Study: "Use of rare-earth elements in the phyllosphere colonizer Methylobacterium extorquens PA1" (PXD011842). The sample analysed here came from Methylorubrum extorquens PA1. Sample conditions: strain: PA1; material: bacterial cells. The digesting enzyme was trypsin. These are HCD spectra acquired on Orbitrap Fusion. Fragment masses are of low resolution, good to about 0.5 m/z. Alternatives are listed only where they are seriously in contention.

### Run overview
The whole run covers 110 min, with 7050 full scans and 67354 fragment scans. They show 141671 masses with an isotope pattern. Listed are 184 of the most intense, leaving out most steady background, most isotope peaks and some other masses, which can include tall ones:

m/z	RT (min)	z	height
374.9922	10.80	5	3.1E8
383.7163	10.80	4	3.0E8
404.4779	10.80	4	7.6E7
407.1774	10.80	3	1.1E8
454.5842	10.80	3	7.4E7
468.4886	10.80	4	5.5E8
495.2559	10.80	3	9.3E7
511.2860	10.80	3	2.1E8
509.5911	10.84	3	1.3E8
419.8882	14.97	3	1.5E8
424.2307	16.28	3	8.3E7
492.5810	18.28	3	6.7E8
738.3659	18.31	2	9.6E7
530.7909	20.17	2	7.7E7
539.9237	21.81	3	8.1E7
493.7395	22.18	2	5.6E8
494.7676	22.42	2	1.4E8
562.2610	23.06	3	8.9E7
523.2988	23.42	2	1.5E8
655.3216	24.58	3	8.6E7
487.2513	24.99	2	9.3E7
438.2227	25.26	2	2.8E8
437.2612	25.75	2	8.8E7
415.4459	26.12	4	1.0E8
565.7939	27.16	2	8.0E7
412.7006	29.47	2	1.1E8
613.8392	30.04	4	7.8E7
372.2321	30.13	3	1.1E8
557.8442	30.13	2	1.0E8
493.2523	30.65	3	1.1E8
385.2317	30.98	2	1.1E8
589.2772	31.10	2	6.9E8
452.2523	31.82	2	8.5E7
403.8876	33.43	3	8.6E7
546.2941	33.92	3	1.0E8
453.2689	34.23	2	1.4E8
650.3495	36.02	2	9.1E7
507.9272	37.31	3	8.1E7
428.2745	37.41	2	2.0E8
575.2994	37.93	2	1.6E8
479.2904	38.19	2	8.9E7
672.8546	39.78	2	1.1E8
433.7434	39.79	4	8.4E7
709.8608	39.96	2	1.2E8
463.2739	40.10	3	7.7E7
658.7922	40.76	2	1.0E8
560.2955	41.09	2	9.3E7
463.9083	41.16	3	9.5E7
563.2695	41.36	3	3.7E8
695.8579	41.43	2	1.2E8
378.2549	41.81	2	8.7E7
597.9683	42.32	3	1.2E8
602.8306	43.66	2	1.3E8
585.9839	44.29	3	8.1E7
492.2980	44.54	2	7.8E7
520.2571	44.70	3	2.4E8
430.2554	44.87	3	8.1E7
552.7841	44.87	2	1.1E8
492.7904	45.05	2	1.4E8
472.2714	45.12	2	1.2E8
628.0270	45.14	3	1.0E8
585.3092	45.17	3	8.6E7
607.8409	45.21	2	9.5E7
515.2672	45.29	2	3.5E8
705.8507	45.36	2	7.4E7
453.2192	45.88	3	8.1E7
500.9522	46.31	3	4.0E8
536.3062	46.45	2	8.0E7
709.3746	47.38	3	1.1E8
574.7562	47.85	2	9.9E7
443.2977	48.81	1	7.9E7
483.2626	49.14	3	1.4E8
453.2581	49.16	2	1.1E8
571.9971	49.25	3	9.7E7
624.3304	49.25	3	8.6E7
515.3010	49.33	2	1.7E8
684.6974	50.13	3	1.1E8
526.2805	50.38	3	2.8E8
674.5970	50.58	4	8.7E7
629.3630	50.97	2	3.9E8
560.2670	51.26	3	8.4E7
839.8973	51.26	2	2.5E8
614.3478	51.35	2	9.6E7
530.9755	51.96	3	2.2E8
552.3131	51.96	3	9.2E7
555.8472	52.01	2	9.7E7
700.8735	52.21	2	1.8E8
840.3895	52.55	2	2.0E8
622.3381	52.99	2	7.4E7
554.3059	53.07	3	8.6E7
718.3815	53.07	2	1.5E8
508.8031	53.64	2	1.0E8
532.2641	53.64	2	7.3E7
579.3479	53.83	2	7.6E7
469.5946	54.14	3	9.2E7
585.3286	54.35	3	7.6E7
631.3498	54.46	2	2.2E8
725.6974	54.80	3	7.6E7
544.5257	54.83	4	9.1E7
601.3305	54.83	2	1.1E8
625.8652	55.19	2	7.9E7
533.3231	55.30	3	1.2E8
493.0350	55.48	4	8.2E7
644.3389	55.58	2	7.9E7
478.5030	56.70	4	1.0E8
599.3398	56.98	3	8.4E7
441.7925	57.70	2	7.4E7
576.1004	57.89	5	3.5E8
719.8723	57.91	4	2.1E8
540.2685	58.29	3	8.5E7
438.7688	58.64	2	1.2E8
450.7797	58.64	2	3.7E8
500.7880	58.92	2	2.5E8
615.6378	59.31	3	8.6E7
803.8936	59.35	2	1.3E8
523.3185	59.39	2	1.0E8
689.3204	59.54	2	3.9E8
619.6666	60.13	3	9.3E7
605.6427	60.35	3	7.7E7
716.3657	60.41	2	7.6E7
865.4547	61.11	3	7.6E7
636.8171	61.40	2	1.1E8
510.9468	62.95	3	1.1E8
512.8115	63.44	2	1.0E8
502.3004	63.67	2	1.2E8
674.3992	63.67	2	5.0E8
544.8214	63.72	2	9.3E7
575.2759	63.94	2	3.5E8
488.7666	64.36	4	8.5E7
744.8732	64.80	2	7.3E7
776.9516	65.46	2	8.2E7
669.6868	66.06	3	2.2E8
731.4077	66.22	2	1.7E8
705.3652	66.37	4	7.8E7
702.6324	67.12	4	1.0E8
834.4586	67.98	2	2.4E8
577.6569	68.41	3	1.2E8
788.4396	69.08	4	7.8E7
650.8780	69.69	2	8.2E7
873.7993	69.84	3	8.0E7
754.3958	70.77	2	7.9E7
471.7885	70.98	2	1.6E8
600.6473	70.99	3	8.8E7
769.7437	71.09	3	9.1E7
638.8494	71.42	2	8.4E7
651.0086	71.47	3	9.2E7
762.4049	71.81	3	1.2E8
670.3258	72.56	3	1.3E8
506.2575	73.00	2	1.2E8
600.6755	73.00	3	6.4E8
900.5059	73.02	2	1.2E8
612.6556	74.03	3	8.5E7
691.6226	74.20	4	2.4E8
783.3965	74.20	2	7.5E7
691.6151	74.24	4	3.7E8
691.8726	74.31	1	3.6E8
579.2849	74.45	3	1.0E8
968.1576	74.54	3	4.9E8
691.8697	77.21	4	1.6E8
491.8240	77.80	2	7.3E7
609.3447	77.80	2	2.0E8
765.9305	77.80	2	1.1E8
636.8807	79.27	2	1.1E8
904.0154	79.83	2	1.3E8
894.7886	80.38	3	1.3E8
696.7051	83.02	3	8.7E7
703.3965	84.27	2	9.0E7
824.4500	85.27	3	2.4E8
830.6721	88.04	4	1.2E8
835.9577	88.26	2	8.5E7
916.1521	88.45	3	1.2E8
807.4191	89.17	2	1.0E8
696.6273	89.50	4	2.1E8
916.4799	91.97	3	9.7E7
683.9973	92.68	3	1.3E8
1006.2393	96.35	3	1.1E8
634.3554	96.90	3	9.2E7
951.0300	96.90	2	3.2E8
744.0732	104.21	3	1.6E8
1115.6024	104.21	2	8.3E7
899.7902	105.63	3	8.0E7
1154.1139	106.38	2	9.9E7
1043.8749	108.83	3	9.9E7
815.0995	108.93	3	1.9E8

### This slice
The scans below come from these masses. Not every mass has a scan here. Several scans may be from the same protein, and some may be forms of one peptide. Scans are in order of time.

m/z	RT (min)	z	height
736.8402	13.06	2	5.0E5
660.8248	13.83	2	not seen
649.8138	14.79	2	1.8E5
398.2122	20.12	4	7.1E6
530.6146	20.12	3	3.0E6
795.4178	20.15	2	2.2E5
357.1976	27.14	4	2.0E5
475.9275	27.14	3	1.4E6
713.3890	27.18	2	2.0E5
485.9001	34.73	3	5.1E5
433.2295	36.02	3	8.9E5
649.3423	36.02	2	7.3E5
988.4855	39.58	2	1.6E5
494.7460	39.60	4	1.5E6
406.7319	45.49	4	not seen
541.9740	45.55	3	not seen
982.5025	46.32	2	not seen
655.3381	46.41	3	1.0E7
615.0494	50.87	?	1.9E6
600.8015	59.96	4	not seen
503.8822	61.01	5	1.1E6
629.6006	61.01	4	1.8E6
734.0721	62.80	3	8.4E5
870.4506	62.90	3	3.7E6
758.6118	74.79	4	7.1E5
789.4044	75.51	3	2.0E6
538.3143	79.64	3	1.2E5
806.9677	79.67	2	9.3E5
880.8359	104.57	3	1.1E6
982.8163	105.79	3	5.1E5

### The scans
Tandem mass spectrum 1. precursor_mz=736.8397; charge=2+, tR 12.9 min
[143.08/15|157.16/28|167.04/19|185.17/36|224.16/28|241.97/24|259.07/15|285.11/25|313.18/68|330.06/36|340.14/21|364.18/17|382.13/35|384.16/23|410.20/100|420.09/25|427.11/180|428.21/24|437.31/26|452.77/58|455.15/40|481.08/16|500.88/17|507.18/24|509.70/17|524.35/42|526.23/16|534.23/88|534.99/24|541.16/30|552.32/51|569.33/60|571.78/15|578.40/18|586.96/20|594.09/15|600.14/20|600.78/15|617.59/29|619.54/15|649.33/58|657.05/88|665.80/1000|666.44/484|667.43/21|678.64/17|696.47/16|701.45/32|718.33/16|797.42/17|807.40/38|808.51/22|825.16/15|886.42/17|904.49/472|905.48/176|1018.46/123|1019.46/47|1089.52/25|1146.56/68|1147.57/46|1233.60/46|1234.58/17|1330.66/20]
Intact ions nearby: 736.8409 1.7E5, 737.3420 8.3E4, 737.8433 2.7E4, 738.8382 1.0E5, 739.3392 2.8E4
Sequences that fit:
  AAPSGANPASDNSGTR - 99%
From: Uncharacterized protein (KEC54_15680, A0AAX3W957, Methylorubrum extorquens)
Fragment assignments: 665.80 [y14++] | 666.44 [b8] | 904.49 [y9] | 905.48 [y9 13C] | 1018.46 [y10] | 534.23 [y5] | 657.05 [y14-H2O++] | 1146.56 [y12] | 569.33 [b7] | 452.77 [y9++] | 552.32 [b7-NH3] | 1019.46 [y10 13C] | 1233.60 [y13] | 1147.57 [y12 13C] | 455.15 [b6] | 701.45 [y15++] | 157.16 [y1-H2O] | 437.31 [b6-H2O] | 1089.52 [y11] | 384.16 [b5] | 667.43 [b8 13C] | 1330.66 [y14] | 1234.58 [y13 13C] | 886.42 [y9-H2O] | 143.08 [b2]

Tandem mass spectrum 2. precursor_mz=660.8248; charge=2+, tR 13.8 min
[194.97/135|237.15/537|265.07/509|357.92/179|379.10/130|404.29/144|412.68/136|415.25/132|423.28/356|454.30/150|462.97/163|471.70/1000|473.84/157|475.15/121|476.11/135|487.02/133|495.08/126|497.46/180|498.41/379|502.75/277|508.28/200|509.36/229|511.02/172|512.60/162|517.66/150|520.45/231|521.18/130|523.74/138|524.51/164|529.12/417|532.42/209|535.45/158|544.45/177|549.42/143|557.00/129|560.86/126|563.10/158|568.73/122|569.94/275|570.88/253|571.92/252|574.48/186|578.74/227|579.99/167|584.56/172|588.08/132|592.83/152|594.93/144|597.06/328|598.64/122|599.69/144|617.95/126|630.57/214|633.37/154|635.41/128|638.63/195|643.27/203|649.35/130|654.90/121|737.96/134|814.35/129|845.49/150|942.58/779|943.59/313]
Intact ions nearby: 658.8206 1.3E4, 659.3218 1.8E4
Sequences that fit:
  TYNPPVKGDSDK - 95%
From: Acetolactate synthase (KEC54_27820, A0AAX3WHF4, Methylorubrum extorquens)
Fragment assignments: 471.70 [y9++] | 942.58 [y9] | 237.15 [a2] | 265.07 [b2] | 529.12 [y10++] | 423.28 [y8++] | 943.59 [y9 13C] | 845.49 [y8] | 476.11 [b4] | 521.18 [y5] | 649.35 [y6] | 379.10 [b3]

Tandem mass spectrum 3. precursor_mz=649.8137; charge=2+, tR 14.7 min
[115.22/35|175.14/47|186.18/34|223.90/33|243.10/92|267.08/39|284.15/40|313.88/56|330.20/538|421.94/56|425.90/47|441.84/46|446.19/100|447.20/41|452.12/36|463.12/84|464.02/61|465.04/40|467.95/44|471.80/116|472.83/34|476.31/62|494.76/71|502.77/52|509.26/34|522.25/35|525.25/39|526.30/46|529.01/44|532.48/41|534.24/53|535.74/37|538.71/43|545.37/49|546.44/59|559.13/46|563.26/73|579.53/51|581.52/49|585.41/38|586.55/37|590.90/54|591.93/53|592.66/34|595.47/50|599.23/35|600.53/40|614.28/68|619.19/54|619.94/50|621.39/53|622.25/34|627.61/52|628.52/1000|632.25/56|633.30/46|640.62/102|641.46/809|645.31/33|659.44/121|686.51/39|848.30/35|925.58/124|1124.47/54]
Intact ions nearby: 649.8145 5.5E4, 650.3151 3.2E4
Sequences that fit:
  (carb)-AAGNPADGRPSSR - 85%
From: Uncharacterized protein (KEC54_15680, A0AAX3W957, Methylorubrum extorquens)
Fragment assignments: 330.20 [y6++] | 925.58 [y9-NH3] | 659.44 [y6] | 471.80 [y9++] | 640.62 [prec-H2O++] | 446.19 [y4] | 243.10 [b3] | 463.12 [y9-H2O++ or y9-NH3++] | 1124.47 [b12] | 175.14 [y1] | 447.20 [y4 13C] | 525.25 [b6] | 186.18 [b2]

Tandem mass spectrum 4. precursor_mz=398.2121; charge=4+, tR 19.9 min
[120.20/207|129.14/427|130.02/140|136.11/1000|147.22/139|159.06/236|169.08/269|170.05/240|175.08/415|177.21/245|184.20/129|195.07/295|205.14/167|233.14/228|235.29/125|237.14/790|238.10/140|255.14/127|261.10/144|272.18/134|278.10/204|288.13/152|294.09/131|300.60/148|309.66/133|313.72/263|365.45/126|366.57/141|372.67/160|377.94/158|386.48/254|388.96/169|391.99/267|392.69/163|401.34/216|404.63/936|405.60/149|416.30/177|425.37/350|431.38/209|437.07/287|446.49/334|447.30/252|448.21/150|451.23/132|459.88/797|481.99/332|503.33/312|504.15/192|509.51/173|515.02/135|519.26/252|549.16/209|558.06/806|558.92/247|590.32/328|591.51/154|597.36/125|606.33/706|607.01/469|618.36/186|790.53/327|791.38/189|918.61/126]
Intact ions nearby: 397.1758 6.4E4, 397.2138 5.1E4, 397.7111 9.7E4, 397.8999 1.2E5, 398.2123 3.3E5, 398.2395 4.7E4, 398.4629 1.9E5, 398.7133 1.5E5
Compared with scan 2, this peptide measures about 269.18 Da heavier. Shifted by that mass, divided by the ion's charge: that scan's y5 to 790.53 (y7 here), y6 to 918.61 (y8 here), y8++ to 558.06 (y10++ here), y9++ to 606.33 (y11++ here).
Sequences that fit:
  TYNPPVKGDSDKIR - 99%
From: Acetolactate synthase (KEC54_27820, A0AAX3WHF4, Methylorubrum extorquens)
Fragment assignments: 136.11 [immonium Y] | 404.63 [y11+++] | 558.06 [y10++] | 459.88 [y8++] | 237.14 [a2] | 606.33 [y11++] | 175.08 [y1] | 790.53 [y7] | 791.38 [y7 13C] | 618.36 [y5] | 416.30 [y3] | 509.51 [y9++] | 288.13 [y2] | 918.61 [y8]

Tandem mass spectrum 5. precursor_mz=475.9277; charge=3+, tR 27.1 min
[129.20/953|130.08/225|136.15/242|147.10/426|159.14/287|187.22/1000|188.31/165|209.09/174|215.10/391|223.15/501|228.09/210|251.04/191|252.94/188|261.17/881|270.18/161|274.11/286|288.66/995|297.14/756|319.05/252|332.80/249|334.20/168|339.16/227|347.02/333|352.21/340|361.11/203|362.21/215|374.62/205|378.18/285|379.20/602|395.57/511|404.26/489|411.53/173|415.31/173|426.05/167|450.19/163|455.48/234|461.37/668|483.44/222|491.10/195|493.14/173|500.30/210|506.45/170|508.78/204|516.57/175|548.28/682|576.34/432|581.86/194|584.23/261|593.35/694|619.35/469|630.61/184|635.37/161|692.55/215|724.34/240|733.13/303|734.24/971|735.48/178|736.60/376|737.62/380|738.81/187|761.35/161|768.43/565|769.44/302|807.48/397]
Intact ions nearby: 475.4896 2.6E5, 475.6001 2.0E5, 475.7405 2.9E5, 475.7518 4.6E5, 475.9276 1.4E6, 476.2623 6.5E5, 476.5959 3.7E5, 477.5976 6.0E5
Sequences that fit:
  KIHVDVDASSINK - 99%
From: Acetolactate synthase (KEC54_27820, A0AAX3WHF4, Methylorubrum extorquens)
Fragment assignments: 734.24 [y7] | 261.17 [y2] | 297.14 [b5++] | 593.35 [b5] | 548.28 [y5] | 461.37 [y4] | 379.20 [b3] | 404.26 [b7++] | 619.35 [y6] | 576.34 [b5-NH3] | 147.10 [y1] | 807.48 [b7] | 347.02 [b6++] | 483.44 [b9++] | 362.21 [b3-NH3] | 692.55 [b6]

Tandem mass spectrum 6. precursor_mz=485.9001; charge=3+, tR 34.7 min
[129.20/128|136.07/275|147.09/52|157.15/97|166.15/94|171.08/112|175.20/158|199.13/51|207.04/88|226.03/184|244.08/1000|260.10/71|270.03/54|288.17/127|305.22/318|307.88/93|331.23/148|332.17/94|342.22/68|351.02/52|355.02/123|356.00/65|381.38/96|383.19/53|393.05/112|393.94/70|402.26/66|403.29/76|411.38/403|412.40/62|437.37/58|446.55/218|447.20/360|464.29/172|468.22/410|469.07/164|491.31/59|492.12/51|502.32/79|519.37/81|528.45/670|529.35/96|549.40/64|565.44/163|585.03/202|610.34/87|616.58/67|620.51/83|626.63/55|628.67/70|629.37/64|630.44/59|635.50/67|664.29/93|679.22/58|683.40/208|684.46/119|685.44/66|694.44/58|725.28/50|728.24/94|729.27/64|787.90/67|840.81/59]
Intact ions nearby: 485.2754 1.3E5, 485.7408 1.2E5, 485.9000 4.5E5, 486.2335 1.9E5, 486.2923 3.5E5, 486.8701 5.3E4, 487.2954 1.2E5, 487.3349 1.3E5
Sequences that fit:
  ESALYAPDYDRR - 99%
From: Precorrin-4 C(11)-methyltransferase (cobM, A0AAX3WJX2, Methylorubrum extorquens)
Fragment assignments: 528.45 [y8++] | 411.38 [y6++] | 447.20 [y7++] | 305.22 [y4++] | 136.07 [immonium Y] | 585.03 [y9++] | 175.20 [y1] | 331.23 [y2] | 288.17 [b3] | 157.15 [y1-H2O] | 166.15 [y2++] | 664.29 [y11++] | 620.51 [y10++] | 260.10 [a3] | 635.50 [b6] | 383.19 [b4-H2O] | 199.13 [b2-H2O]

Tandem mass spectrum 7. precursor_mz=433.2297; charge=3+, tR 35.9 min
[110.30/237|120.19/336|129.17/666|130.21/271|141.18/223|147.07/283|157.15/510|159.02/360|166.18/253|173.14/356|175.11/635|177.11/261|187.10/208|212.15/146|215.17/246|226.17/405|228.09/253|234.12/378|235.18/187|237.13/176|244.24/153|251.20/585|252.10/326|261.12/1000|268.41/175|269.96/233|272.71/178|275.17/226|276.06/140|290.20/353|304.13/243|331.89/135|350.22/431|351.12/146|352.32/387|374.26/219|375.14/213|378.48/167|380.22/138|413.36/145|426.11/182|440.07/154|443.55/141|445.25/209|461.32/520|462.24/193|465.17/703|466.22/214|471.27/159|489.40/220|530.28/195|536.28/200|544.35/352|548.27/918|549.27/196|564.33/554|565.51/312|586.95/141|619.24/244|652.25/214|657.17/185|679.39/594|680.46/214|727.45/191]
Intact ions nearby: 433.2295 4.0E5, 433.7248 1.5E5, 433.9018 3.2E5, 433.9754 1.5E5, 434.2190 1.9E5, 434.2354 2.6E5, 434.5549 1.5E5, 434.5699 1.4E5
Against scan 5, this peptide measures about 128.09 Da lighter. Recurring here: that scan's y1, y2, y4, y5 and y6. Moved by the same mass: that scan's b3 to 251.20 (b2 here), b5 to 465.17 (b4 here), b6 to 564.33 (b5 here), b7 to 679.39 (b6 here).
Sequences that fit:
  IHVDVDASSINK - 99%
From: Acetolactate synthase (KEC54_27820, A0AAX3WHF4, Methylorubrum extorquens)
Fragment assignments: 261.12 [y2] | 548.27 [y5] | 465.17 [b4] | 679.39 [b6] | 251.20 [b2] | 564.33 [b5] | 461.32 [y4] | 350.22 [b3] | 147.07 [y1] | 619.24 [y6] | 374.26 [y3] | 466.22 [b4 13C] | 680.46 [b6 13C] | 536.28 [a5] | 549.27 [y5 13C] | 530.28 [y5-H2O] | 462.24 [y4 13C] | 351.12 [b3 13C]

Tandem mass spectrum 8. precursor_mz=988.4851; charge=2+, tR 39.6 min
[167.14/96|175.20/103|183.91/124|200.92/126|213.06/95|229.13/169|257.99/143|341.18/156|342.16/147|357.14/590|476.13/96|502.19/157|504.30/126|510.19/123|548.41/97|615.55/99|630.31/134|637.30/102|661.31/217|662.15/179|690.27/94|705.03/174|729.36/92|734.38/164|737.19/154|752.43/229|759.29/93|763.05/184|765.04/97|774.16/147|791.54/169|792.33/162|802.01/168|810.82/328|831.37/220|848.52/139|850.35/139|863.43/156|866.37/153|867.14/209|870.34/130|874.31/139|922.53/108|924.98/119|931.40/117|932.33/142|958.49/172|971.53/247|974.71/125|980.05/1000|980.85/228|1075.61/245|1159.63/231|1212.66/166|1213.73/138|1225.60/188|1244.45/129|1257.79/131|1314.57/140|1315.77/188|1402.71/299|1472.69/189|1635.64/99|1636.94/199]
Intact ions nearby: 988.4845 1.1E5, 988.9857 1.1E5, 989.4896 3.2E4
Sequences that fit:
  DIQFASGVYSRPAQDGHK - 99%
From: Acetolactate synthase (KEC54_27820, A0AAX3WHF4, Methylorubrum extorquens)
Fragment assignments: 357.14 [b3] | 810.82 [y15++] | 752.43 [y7] | 661.31 [b12++] | 1472.69 [y14] | 229.13 [b2] | 734.38 [y7-H2O] | 341.18 [y3] | 1314.57 [y12] | 874.31 [y16++] | 504.30 [b4] | 637.30 [y6-H2O] | 1635.64 [b15] | 476.13 [a4]

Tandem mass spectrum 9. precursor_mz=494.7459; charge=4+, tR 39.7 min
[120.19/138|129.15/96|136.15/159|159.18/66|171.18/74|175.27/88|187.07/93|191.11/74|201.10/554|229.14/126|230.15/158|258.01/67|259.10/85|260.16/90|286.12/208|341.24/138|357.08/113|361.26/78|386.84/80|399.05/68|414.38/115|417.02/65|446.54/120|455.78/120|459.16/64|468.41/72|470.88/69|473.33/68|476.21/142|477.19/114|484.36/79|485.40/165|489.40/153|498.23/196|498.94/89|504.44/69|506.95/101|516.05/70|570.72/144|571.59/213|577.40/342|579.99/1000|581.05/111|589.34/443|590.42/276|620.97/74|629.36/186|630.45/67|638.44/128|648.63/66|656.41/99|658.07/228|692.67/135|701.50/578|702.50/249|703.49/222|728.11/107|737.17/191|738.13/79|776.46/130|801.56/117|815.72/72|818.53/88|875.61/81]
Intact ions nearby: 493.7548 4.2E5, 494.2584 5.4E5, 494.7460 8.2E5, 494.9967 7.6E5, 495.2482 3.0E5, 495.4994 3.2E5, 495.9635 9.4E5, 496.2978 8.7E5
Same neutral mass as scan 8, in a different charge state and at about the same time. Recurring here: scan 8's b2, b3, b4 and y3.
Sequences that fit:
  DIQFASGVYSRPAQDGHK - 99%
From: Acetolactate synthase (KEC54_27820, A0AAX3WHF4, Methylorubrum extorquens)
Fragment assignments: 579.99 [y10++] | 701.50 [y13++] | 201.10 [a2] | 577.40 [y16-H2O+++] | 658.07 [y12++] | 498.23 [y9++] | 737.17 [y14++] | 629.36 [y11++] | 136.15 [immonium Y] | 341.24 [y3] | 120.19 [immonium F] | 229.14 [b2] | 357.08 [b3] | 129.15 [y1-H2O] | 818.53 [b15++ or b8] | 171.18 [y3++] | 504.44 [b4]

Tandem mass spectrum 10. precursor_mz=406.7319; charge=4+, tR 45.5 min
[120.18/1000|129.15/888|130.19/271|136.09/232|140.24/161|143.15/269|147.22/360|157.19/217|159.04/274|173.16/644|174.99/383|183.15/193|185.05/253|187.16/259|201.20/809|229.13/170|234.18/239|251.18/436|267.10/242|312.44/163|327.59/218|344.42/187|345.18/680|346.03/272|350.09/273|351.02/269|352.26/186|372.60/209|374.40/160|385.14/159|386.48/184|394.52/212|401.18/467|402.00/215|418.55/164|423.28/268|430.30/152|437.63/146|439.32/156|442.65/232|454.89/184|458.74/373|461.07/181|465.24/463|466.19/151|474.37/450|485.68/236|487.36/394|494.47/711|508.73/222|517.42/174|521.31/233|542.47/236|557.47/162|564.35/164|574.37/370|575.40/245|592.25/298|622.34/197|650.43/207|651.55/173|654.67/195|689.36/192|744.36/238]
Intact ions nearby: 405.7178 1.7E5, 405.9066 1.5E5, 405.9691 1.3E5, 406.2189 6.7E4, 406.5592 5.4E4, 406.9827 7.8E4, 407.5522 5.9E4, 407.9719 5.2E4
Relative to scan 7, the neutral mass is about 326.23 Da heavier. The peaks in common include that scan's b2, b3, b4, b5 and y1.
Sequences that fit:
  IHVDVDASSINKVVK - 99%
From: Acetolactate synthase (KEC54_27820, A0AAX3WHF4, Methylorubrum extorquens)
Fragment assignments: 129.15 [y1-H2O] | 345.18 [y3] | 173.16 [y3++] | 465.24 [b4] | 251.18 [b2] | 458.74 [y13+++] | 147.22 [y1] | 350.09 [b3] | 394.52 [y7++] | 564.35 [b5] | 466.19 [b4 13C]

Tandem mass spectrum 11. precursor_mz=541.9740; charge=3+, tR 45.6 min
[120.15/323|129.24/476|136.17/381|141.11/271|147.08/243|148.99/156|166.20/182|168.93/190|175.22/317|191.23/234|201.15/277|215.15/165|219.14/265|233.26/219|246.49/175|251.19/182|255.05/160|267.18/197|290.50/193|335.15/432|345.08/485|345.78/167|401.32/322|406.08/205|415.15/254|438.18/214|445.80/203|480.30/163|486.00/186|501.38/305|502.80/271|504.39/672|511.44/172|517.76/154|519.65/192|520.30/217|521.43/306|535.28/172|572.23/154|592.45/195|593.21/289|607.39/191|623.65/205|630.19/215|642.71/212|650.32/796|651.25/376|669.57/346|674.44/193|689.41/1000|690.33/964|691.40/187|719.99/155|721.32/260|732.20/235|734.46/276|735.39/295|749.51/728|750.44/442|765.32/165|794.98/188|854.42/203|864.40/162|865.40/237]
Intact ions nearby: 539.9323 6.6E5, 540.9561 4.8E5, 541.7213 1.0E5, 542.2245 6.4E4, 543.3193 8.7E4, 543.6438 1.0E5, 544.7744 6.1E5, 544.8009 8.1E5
Same neutral mass as scan 10, at another charge and at about the same time. Recurring here: scan 10's b2, y1 and y3.
Sequences that fit:
  IHVDVDASSINKVVK - 90%
From: Acetolactate synthase (KEC54_27820, A0AAX3WHF4, Methylorubrum extorquens)
Fragment assignments: 504.39 [y14+++] | 345.08 [y3] | 129.24 [y1-H2O] | 147.08 [y1] | 233.26 [b4++ or b2-H2O] | 519.65 [b10++] | 251.19 [b2]

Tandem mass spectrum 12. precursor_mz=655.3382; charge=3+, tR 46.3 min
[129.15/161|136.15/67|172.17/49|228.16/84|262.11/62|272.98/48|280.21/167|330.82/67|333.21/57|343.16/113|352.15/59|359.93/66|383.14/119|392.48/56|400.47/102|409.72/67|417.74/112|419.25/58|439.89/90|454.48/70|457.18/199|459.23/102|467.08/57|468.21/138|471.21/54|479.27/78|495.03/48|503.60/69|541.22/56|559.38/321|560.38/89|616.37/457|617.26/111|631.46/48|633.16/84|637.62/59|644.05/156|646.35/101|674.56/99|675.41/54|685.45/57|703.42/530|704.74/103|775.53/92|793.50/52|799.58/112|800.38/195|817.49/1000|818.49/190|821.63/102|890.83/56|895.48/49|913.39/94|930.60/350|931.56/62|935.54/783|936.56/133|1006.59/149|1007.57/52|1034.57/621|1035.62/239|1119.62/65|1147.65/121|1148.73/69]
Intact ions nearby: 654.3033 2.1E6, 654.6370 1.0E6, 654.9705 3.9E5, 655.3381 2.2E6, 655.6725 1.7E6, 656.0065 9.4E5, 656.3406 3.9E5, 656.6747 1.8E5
Sequences that fit:
  RPVFYTGGGVINSGPEASR - 99%
From: Acetolactate synthase (KEC54_27820, A0AAX3WHF4, Methylorubrum extorquens)
Fragment assignments: 817.49 [y8] | 935.54 [b9] | 1034.57 [b10] | 703.42 [y7] | 616.37 [y6] | 930.60 [y9] | 559.38 [y5] | 1035.62 [b10 13C] | 800.38 [y8-NH3] | 818.49 [y8 13C] | 280.21 [y5++] | 129.15 [a1] | 468.21 [b9++] | 936.56 [b9 13C] | 1147.65 [b11] | 617.26 [y6 13C] | 459.23 [b9-H2O++] | 821.63 [b7] | 646.35 [b5-NH3] | 439.89 [b8++] | 560.38 [y5 13C] | 1148.73 [b11 13C] | 136.15 [immonium Y] | 262.11 [y2] | 931.56 [y9 13C] | 352.15 [y7++] | 685.45 [y7-H2O] | 333.21 [y3] | 793.50 [a7] | 631.46 [b12++]

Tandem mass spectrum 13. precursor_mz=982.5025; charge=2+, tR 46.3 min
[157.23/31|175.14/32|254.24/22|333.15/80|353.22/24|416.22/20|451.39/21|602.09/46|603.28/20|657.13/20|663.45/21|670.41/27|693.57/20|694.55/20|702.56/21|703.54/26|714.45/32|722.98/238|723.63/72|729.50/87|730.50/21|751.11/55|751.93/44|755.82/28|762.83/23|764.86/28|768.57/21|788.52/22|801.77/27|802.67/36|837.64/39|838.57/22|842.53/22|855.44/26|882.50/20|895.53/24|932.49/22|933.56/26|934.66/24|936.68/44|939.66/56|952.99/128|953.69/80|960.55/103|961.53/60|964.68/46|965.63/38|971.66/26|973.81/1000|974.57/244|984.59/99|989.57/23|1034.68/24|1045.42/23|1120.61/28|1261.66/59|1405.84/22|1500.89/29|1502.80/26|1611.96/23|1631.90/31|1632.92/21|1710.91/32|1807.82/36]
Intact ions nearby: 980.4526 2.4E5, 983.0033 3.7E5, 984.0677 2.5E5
Sequences that fit: none found

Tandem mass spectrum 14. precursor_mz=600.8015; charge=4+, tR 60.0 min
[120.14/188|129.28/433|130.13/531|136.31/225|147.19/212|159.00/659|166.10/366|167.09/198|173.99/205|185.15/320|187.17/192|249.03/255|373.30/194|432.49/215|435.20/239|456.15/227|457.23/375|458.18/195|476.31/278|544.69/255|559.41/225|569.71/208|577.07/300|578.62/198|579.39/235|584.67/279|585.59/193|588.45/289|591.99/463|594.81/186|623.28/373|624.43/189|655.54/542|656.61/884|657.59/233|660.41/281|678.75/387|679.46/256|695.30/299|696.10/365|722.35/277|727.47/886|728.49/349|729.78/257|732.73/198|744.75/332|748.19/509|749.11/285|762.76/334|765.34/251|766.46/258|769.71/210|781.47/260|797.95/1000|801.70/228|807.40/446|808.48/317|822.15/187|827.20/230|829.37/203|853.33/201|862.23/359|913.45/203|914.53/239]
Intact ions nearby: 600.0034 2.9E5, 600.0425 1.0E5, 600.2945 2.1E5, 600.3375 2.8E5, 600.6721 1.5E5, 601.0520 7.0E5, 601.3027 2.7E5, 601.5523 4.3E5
Sequences that fit:
  KTFVTTEVGQHQMWAAQYFK - 99%
From: Acetolactate synthase (KEC54_27820, A0AAX3WHF4, Methylorubrum extorquens)
Fragment assignments: 727.47 [y6] | 656.61 [y5] | 159.00 [immonium W] | 655.54 [y10++] | 748.19 [y12++] | 807.40 [b7] | 678.75 [b12++] | 457.23 [y3] | 862.23 [y14++] | 728.49 [y6 13C] | 744.75 [b13++] | 660.41 [b6-H2O] | 476.31 [b4] | 657.59 [y5 13C] | 559.41 [b5-H2O] | 147.19 [y1] | 913.45 [y7] | 120.14 [immonium F]

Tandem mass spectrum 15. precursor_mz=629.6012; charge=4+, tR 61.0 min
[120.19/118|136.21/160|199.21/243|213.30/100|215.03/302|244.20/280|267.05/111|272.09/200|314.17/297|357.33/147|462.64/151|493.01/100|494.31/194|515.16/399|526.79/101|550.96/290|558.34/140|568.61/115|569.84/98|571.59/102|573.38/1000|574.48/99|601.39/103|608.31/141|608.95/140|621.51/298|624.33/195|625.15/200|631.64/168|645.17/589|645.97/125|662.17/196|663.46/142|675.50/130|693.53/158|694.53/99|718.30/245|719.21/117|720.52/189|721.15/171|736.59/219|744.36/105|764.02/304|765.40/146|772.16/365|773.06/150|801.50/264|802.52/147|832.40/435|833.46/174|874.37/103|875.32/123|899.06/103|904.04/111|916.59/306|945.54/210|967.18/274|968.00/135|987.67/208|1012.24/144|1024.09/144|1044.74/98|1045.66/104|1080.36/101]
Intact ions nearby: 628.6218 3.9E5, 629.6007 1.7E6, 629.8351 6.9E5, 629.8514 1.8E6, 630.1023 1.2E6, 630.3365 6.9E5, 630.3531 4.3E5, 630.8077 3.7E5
Sequences that fit:
  ILHEAFYVASHGRPGPVVIDLPK - 99%
From: Acetolactate synthase (KEC54_27820, A0AAX3WHF4, Methylorubrum extorquens)
Fragment assignments: 515.16 [y15+++] | 772.16 [y15++] | 916.59 [b17++] | 764.02 [y21+++] | 244.20 [y2] | 718.30 [y20+++] | 199.21 [a2] | 736.59 [y14++] | 624.33 [y12++] | 136.21 [immonium Y] | 357.33 [y3] | 765.40 [y7-H2O] | 1012.24 [y19++] | 663.46 [b12++] | 120.19 [immonium F] | 874.37 [b7] | 1080.36 [b20++] | 1044.74 [b9]

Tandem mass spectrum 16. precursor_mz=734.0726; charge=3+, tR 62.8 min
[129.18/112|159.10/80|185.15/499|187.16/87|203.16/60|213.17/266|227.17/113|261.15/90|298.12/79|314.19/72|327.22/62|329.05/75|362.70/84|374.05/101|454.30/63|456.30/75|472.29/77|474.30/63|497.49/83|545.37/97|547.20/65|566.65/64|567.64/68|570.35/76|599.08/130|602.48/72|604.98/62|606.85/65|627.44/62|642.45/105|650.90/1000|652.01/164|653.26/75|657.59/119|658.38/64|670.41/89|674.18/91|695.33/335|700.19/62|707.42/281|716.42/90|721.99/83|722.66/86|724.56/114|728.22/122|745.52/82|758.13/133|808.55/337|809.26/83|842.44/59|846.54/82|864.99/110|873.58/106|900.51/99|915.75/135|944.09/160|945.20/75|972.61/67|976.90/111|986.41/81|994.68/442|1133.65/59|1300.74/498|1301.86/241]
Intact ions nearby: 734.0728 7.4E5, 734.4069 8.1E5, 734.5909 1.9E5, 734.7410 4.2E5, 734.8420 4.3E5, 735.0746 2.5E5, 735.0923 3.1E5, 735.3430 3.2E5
Sequences that fit:
  VLTGTLTTLPAC(cam)VQAEKIER - 99%
From: Precorrin-4 C(11)-methyltransferase (cobM, A0AAX3WJX2, Methylorubrum extorquens)
Fragment assignments: 650.90 [y11++] | 185.15 [a2] | 1300.74 [y11] | 994.68 [y18++] | 808.55 [y14++] | 695.33 [y19-H2O+++] | 707.42 [y12++] | 213.17 [b2] | 1301.86 [y11 13C] | 944.09 [y17++] | 915.75 [y16++] | 758.13 [y13++] | 864.99 [y15++] | 873.58 [y7] | 900.51 [b9] | 545.37 [y4] | 674.18 [y5] | 745.52 [y6] | 472.29 [b5] | 314.19 [b3] | 602.48 [y10++] | 972.61 [y8] | 454.30 [b5-H2O]

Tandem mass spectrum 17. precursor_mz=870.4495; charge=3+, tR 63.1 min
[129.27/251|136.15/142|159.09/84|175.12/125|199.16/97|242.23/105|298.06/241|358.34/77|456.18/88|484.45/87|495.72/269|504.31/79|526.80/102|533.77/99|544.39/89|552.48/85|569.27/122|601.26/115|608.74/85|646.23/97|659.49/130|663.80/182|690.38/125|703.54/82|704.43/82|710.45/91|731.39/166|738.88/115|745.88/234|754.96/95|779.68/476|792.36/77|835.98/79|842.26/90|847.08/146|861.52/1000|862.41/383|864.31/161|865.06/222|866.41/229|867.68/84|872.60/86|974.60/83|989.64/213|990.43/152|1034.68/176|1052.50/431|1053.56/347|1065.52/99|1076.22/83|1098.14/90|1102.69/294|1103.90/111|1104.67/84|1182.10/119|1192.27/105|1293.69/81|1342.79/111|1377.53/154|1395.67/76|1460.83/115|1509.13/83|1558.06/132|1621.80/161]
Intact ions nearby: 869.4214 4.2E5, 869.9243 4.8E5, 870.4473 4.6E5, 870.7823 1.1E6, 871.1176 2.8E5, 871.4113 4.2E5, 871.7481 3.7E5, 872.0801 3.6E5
Sequences that fit:
  SRDC(cam)LAYWPSGTIIKPQYAVQR - 99%
From: Acetolactate synthase (KEC54_27820, A0AAX3WHF4, Methylorubrum extorquens)
Fragment assignments: 861.52 [y7] | 779.68 [y14++] | 1052.50 [b8] | 862.41 [y7 13C] | 1053.56 [b8 13C] | 1102.69 [y9] | 866.41 [b7] | 989.64 [y8] | 136.15 [immonium Y] | 1558.06 [y14] | 175.12 [y1] | 1460.83 [y13] | 526.80 [b8++] | 872.60 [y15++] | 159.09 [immonium W] | 1293.69 [b11]

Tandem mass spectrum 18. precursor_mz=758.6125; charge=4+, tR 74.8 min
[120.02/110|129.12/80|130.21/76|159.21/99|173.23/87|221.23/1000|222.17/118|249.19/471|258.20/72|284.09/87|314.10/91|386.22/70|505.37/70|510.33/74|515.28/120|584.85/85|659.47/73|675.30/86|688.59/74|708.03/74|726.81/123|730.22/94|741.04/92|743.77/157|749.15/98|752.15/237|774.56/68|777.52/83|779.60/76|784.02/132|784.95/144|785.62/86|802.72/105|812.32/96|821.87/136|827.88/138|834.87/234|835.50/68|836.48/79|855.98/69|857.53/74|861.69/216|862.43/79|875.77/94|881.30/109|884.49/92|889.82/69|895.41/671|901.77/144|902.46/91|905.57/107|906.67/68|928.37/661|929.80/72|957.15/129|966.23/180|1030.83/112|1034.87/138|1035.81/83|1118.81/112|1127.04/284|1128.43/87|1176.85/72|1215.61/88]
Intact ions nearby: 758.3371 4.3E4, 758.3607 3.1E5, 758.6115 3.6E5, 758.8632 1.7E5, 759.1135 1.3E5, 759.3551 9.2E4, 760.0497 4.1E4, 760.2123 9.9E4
Sequences that fit:
  TFVTTEVGQHQMWAAQYFKFDEPNR at M+1 - 99%
From: Acetolactate synthase (KEC54_27820, A0AAX3WHF4, Methylorubrum extorquens)
Fragment assignments: 221.23 [a2] | 895.41 [y22+++] | 928.37 [y23+++] | 249.19 [b2] | 1127.04 [y18++] | 752.15 [b19+++ or y18+++] | 861.69 [y21+++] | 966.23 [y15++] | 743.77 [y12++] | 784.95 [y19+++] | 1034.87 [y16++] | 957.15 [y15-H2O++] | 515.28 [y4] | 120.02 [immonium F] | 905.57 [y7] | 159.21 [immonium W] | 1215.61 [y9] | 777.52 [y6] | 836.48 [y13++] | 708.03 [y11++] | 258.20 [y4++] | 1176.85 [y19++] | 386.22 [y3] | 835.50 [b8] | 906.67 [y7 13C]

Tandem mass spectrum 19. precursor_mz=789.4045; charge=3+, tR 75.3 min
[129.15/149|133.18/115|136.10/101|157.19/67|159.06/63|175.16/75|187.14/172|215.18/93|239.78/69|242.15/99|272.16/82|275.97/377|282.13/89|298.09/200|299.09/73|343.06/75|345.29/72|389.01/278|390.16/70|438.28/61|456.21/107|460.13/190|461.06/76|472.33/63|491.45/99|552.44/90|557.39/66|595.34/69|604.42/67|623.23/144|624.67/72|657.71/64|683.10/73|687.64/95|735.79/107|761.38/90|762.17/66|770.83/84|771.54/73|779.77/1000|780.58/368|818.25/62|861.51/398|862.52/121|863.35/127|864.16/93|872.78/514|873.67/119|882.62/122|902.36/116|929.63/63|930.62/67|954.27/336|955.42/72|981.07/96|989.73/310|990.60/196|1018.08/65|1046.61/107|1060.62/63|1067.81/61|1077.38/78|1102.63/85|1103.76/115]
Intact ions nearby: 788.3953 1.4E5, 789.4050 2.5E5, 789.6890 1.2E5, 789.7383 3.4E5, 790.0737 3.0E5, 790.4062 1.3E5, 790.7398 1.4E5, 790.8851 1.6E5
Relative to scan 17, this peptide measures about 243.14 Da lighter. Recurring here: that scan's y1, y7, y9, y14++ and y15++. Moved by the same mass: that scan's b7 to 623.23 (b5 here).
Sequences that fit:
  DC(cam)LAYWPSGTIIKPQYAVQR - 99%
From: Acetolactate synthase (KEC54_27820, A0AAX3WHF4, Methylorubrum extorquens)
Fragment assignments: 779.77 [y14++] | 872.78 [y15++] | 861.51 [y7] | 275.97 [b2] | 954.27 [y16++] | 989.73 [y17++ or y8] | 389.01 [b3] | 460.13 [b4] | 623.23 [b5] | 862.52 [y7 13C] | 456.21 [y4-NH3] | 136.10 [immonium Y] | 687.64 [y12++] | 1102.63 [y9] | 461.06 [b4 13C] | 175.16 [y1] | 390.16 [b3 13C] | 157.19 [y1-H2O] | 159.06 [immonium W]

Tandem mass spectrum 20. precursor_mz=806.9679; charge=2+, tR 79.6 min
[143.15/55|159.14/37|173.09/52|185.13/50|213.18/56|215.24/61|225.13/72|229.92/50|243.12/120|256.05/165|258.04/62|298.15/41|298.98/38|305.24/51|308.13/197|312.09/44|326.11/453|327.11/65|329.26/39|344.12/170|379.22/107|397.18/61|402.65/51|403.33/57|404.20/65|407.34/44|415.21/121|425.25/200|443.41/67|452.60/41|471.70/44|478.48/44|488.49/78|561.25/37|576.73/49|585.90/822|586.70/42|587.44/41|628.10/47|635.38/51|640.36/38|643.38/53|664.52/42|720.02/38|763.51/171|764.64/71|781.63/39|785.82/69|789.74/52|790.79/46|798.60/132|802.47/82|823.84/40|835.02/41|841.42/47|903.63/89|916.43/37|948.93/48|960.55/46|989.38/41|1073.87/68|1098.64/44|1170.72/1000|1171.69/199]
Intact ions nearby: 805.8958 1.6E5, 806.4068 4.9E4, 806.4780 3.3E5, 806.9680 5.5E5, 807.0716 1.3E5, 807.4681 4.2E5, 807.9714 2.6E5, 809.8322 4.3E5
Sequences that fit:
  ELTVPGLTQSVVLTR - 99%
From: Precorrin-4 C(11)-methyltransferase (cobM, A0AAX3WJX2, Methylorubrum extorquens)
Fragment assignments: 1170.72 [y11] | 585.90 [y11++] | 326.11 [b3-H2O] | 425.25 [b4-H2O] | 1171.69 [y11 13C] | 344.12 [b3] | 415.21 [a4] | 243.12 [b2] | 903.63 [y8] | 802.47 [y7] | 488.49 [y4] | 225.13 [b2-H2O] | 443.41 [b4] | 215.24 [a2] | 587.44 [y5]

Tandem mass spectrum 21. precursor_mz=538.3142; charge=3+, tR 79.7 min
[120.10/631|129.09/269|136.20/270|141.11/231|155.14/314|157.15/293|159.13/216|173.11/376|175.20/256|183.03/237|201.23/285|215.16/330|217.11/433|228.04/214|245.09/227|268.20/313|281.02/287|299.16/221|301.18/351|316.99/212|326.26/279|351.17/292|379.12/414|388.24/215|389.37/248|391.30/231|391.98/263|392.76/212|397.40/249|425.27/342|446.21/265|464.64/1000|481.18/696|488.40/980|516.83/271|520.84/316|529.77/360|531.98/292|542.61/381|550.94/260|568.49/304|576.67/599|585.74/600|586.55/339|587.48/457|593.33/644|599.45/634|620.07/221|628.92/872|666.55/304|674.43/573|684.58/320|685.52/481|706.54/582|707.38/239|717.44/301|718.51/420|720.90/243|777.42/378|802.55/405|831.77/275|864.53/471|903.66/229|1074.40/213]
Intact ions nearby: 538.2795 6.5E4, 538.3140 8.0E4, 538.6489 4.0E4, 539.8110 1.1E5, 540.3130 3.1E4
Same neutral mass as scan 20, in a different charge state and at about the same time. Recurring here: that scan's y4, y5, y7, y8 and y11++.
Sequences that fit:
  ELTVPGLTQSVVLTR - 99%
From: Precorrin-4 C(11)-methyltransferase (cobM, A0AAX3WJX2, Methylorubrum extorquens)
Fragment assignments: 488.40 [y4] | 585.74 [y11++] | 674.43 [y6] | 587.48 [y5] | 802.55 [y7] | 215.16 [a2] | 157.15 [y1-H2O] | 326.26 [b3-H2O] | 175.20 [y1] | 397.40 [b8-H2O++] | 389.37 [y3] | 903.66 [y8]

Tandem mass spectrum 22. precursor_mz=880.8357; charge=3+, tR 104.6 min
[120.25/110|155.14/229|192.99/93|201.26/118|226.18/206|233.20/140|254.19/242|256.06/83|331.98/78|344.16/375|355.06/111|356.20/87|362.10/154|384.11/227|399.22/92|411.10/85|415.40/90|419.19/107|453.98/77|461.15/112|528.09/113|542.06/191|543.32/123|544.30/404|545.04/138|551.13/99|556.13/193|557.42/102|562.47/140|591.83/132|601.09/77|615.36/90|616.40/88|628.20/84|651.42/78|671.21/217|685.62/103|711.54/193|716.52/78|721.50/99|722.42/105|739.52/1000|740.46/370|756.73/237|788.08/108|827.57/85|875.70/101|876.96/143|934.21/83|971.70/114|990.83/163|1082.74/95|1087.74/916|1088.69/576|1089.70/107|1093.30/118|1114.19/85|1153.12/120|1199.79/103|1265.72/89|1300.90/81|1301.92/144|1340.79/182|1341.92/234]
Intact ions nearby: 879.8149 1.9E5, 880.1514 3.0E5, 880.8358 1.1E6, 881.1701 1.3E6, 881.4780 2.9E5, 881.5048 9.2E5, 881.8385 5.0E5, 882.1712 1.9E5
Sequences that fit:
  RLDALGIPYTVTPGVPSFAAAAALLR - 99%
From: Precorrin-4 C(11)-methyltransferase (cobM, A0AAX3WJX2, Methylorubrum extorquens)
Fragment assignments: 739.52 [b7] | 1087.74 [y11] | 1088.69 [y11 13C] | 544.30 [y11++] | 740.46 [b7 13C] | 756.73 [y8] | 671.21 [y14++] | 711.54 [a7] | 1340.79 [y14] | 990.83 [y10] | 543.32 [y5] | 201.26 [y3++] | 1093.30 [y22++] | 971.70 [a9] | 120.25 [immonium F] | 419.19 [b8++] | 722.42 [b7-NH3] | 685.62 [y7] | 1199.79 [b11] | 551.13 [b10++] | 721.50 [y15++ or b7-H2O] | 1082.74 [b10-H2O] | 934.21 [b18-H2O++] | 1300.90 [b12]

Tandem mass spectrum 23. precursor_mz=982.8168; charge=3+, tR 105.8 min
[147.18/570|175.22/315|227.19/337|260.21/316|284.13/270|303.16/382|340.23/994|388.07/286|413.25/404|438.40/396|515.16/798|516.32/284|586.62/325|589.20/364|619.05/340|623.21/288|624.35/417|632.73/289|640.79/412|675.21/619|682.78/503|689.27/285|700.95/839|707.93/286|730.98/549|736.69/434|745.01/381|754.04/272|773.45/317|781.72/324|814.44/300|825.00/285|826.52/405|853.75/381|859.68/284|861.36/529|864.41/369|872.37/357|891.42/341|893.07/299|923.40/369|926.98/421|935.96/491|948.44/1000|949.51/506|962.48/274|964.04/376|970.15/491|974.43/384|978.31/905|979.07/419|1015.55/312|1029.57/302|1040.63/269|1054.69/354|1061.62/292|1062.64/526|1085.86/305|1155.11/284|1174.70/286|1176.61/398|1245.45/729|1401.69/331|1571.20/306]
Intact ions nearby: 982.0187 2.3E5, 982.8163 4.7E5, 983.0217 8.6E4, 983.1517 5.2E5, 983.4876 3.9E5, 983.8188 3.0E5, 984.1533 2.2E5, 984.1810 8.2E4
Sequences that fit:
  IAAC(cam)PVC(cam)LYAGSLVAPEILSWC(cam)PDGAR - 99%
From: Precorrin-4 C(11)-methyltransferase (cobM, A0AAX3WJX2, Methylorubrum extorquens)
Fragment assignments: 948.44 [y8] | 700.95 [y12++] | 515.16 [y5] | 675.21 [y6] | 861.36 [y7] | 949.51 [y8 13C] | 736.69 [y13++] | 1176.61 [b11] | 303.16 [y3] | 175.22 [y1] | 1061.62 [y9] | 388.07 [a4] | 1174.70 [y10] | 689.27 [b13++] | 516.32 [y5 13C]

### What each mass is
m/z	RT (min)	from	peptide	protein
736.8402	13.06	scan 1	AAPSGANPASDNSGTR	Uncharacterized protein (A0AAX3W957)
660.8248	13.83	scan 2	TYNPPVKGDSDK	Acetolactate synthase (A0AAX3WHF4)
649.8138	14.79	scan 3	(carb)-AAGNPADGRPSSR	Uncharacterized protein (A0AAX3W957)
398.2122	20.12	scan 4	TYNPPVKGDSDKIR	Acetolactate synthase (A0AAX3WHF4)
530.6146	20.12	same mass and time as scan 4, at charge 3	TYNPPVKGDSDKIR	Acetolactate synthase (A0AAX3WHF4)
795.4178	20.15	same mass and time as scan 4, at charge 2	TYNPPVKGDSDKIR	Acetolactate synthase (A0AAX3WHF4)
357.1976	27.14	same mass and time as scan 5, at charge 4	KIHVDVDASSINK	Acetolactate synthase (A0AAX3WHF4)
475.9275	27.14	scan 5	KIHVDVDASSINK	Acetolactate synthase (A0AAX3WHF4)
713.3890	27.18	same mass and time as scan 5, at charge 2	KIHVDVDASSINK	Acetolactate synthase (A0AAX3WHF4)
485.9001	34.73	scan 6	ESALYAPDYDRR	cobM
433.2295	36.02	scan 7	IHVDVDASSINK	Acetolactate synthase (A0AAX3WHF4)
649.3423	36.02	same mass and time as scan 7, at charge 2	IHVDVDASSINK	Acetolactate synthase (A0AAX3WHF4)
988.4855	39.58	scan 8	DIQFASGVYSRPAQDGHK	Acetolactate synthase (A0AAX3WHF4)
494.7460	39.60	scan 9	DIQFASGVYSRPAQDGHK	Acetolactate synthase (A0AAX3WHF4)
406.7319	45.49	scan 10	IHVDVDASSINKVVK	Acetolactate synthase (A0AAX3WHF4)
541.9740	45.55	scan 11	IHVDVDASSINKVVK	Acetolactate synthase (A0AAX3WHF4)
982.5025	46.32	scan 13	unlabelled	-
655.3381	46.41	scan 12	RPVFYTGGGVINSGPEASR	Acetolactate synthase (A0AAX3WHF4)
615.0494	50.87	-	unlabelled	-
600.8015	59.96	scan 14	KTFVTTEVGQHQMWAAQYFK	Acetolactate synthase (A0AAX3WHF4)
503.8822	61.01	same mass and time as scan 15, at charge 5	ILHEAFYVASHGRPGPVVIDLPK	Acetolactate synthase (A0AAX3WHF4)
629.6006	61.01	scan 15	ILHEAFYVASHGRPGPVVIDLPK	Acetolactate synthase (A0AAX3WHF4)
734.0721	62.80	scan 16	VLTGTLTTLPAC(cam)VQAEKIER	cobM
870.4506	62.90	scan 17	SRDC(cam)LAYWPSGTIIKPQYAVQR	Acetolactate synthase (A0AAX3WHF4)
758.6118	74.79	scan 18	TFVTTEVGQHQMWAAQYFKFDEPNR at M+1	Acetolactate synthase (A0AAX3WHF4)
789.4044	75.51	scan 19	DC(cam)LAYWPSGTIIKPQYAVQR	Acetolactate synthase (A0AAX3WHF4)
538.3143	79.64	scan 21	ELTVPGLTQSVVLTR	cobM
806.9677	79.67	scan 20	ELTVPGLTQSVVLTR	cobM
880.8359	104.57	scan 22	RLDALGIPYTVTPGVPSFAAAAALLR	cobM
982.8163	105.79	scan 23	IAAC(cam)PVC(cam)LYAGSLVAPEILSWC(cam)PDGAR	cobM

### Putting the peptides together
- Scans 1 and 3: 2 peptides of Uncharacterized protein (KEC54_15680, A0AAX3W957, Methylorubrum extorquens). These scans cover residues 65-80 and 122-134 of its 170 residues.
- Scans 2, 4, 5, 7, 8, 9, 10, 11, 12, 14, 15, 17, 18 and 19: 12 peptides of Acetolactate synthase (KEC54_27820, A0AAX3WHF4, Methylorubrum extorquens). These scans cover residues 143-197, 208-226, 302-317, 361-382 and 391-416 of its 591 residues.
- Scans 6, 16, 20, 21, 22 and 23: 5 peptides of Precorrin-4 C(11)-methyltransferase (cobM, A0AAX3WJX2, Methylorubrum extorquens). These scans cover residues 24-50, 96-121, 123-137, 200-219 and 236-247 of its 266 residues.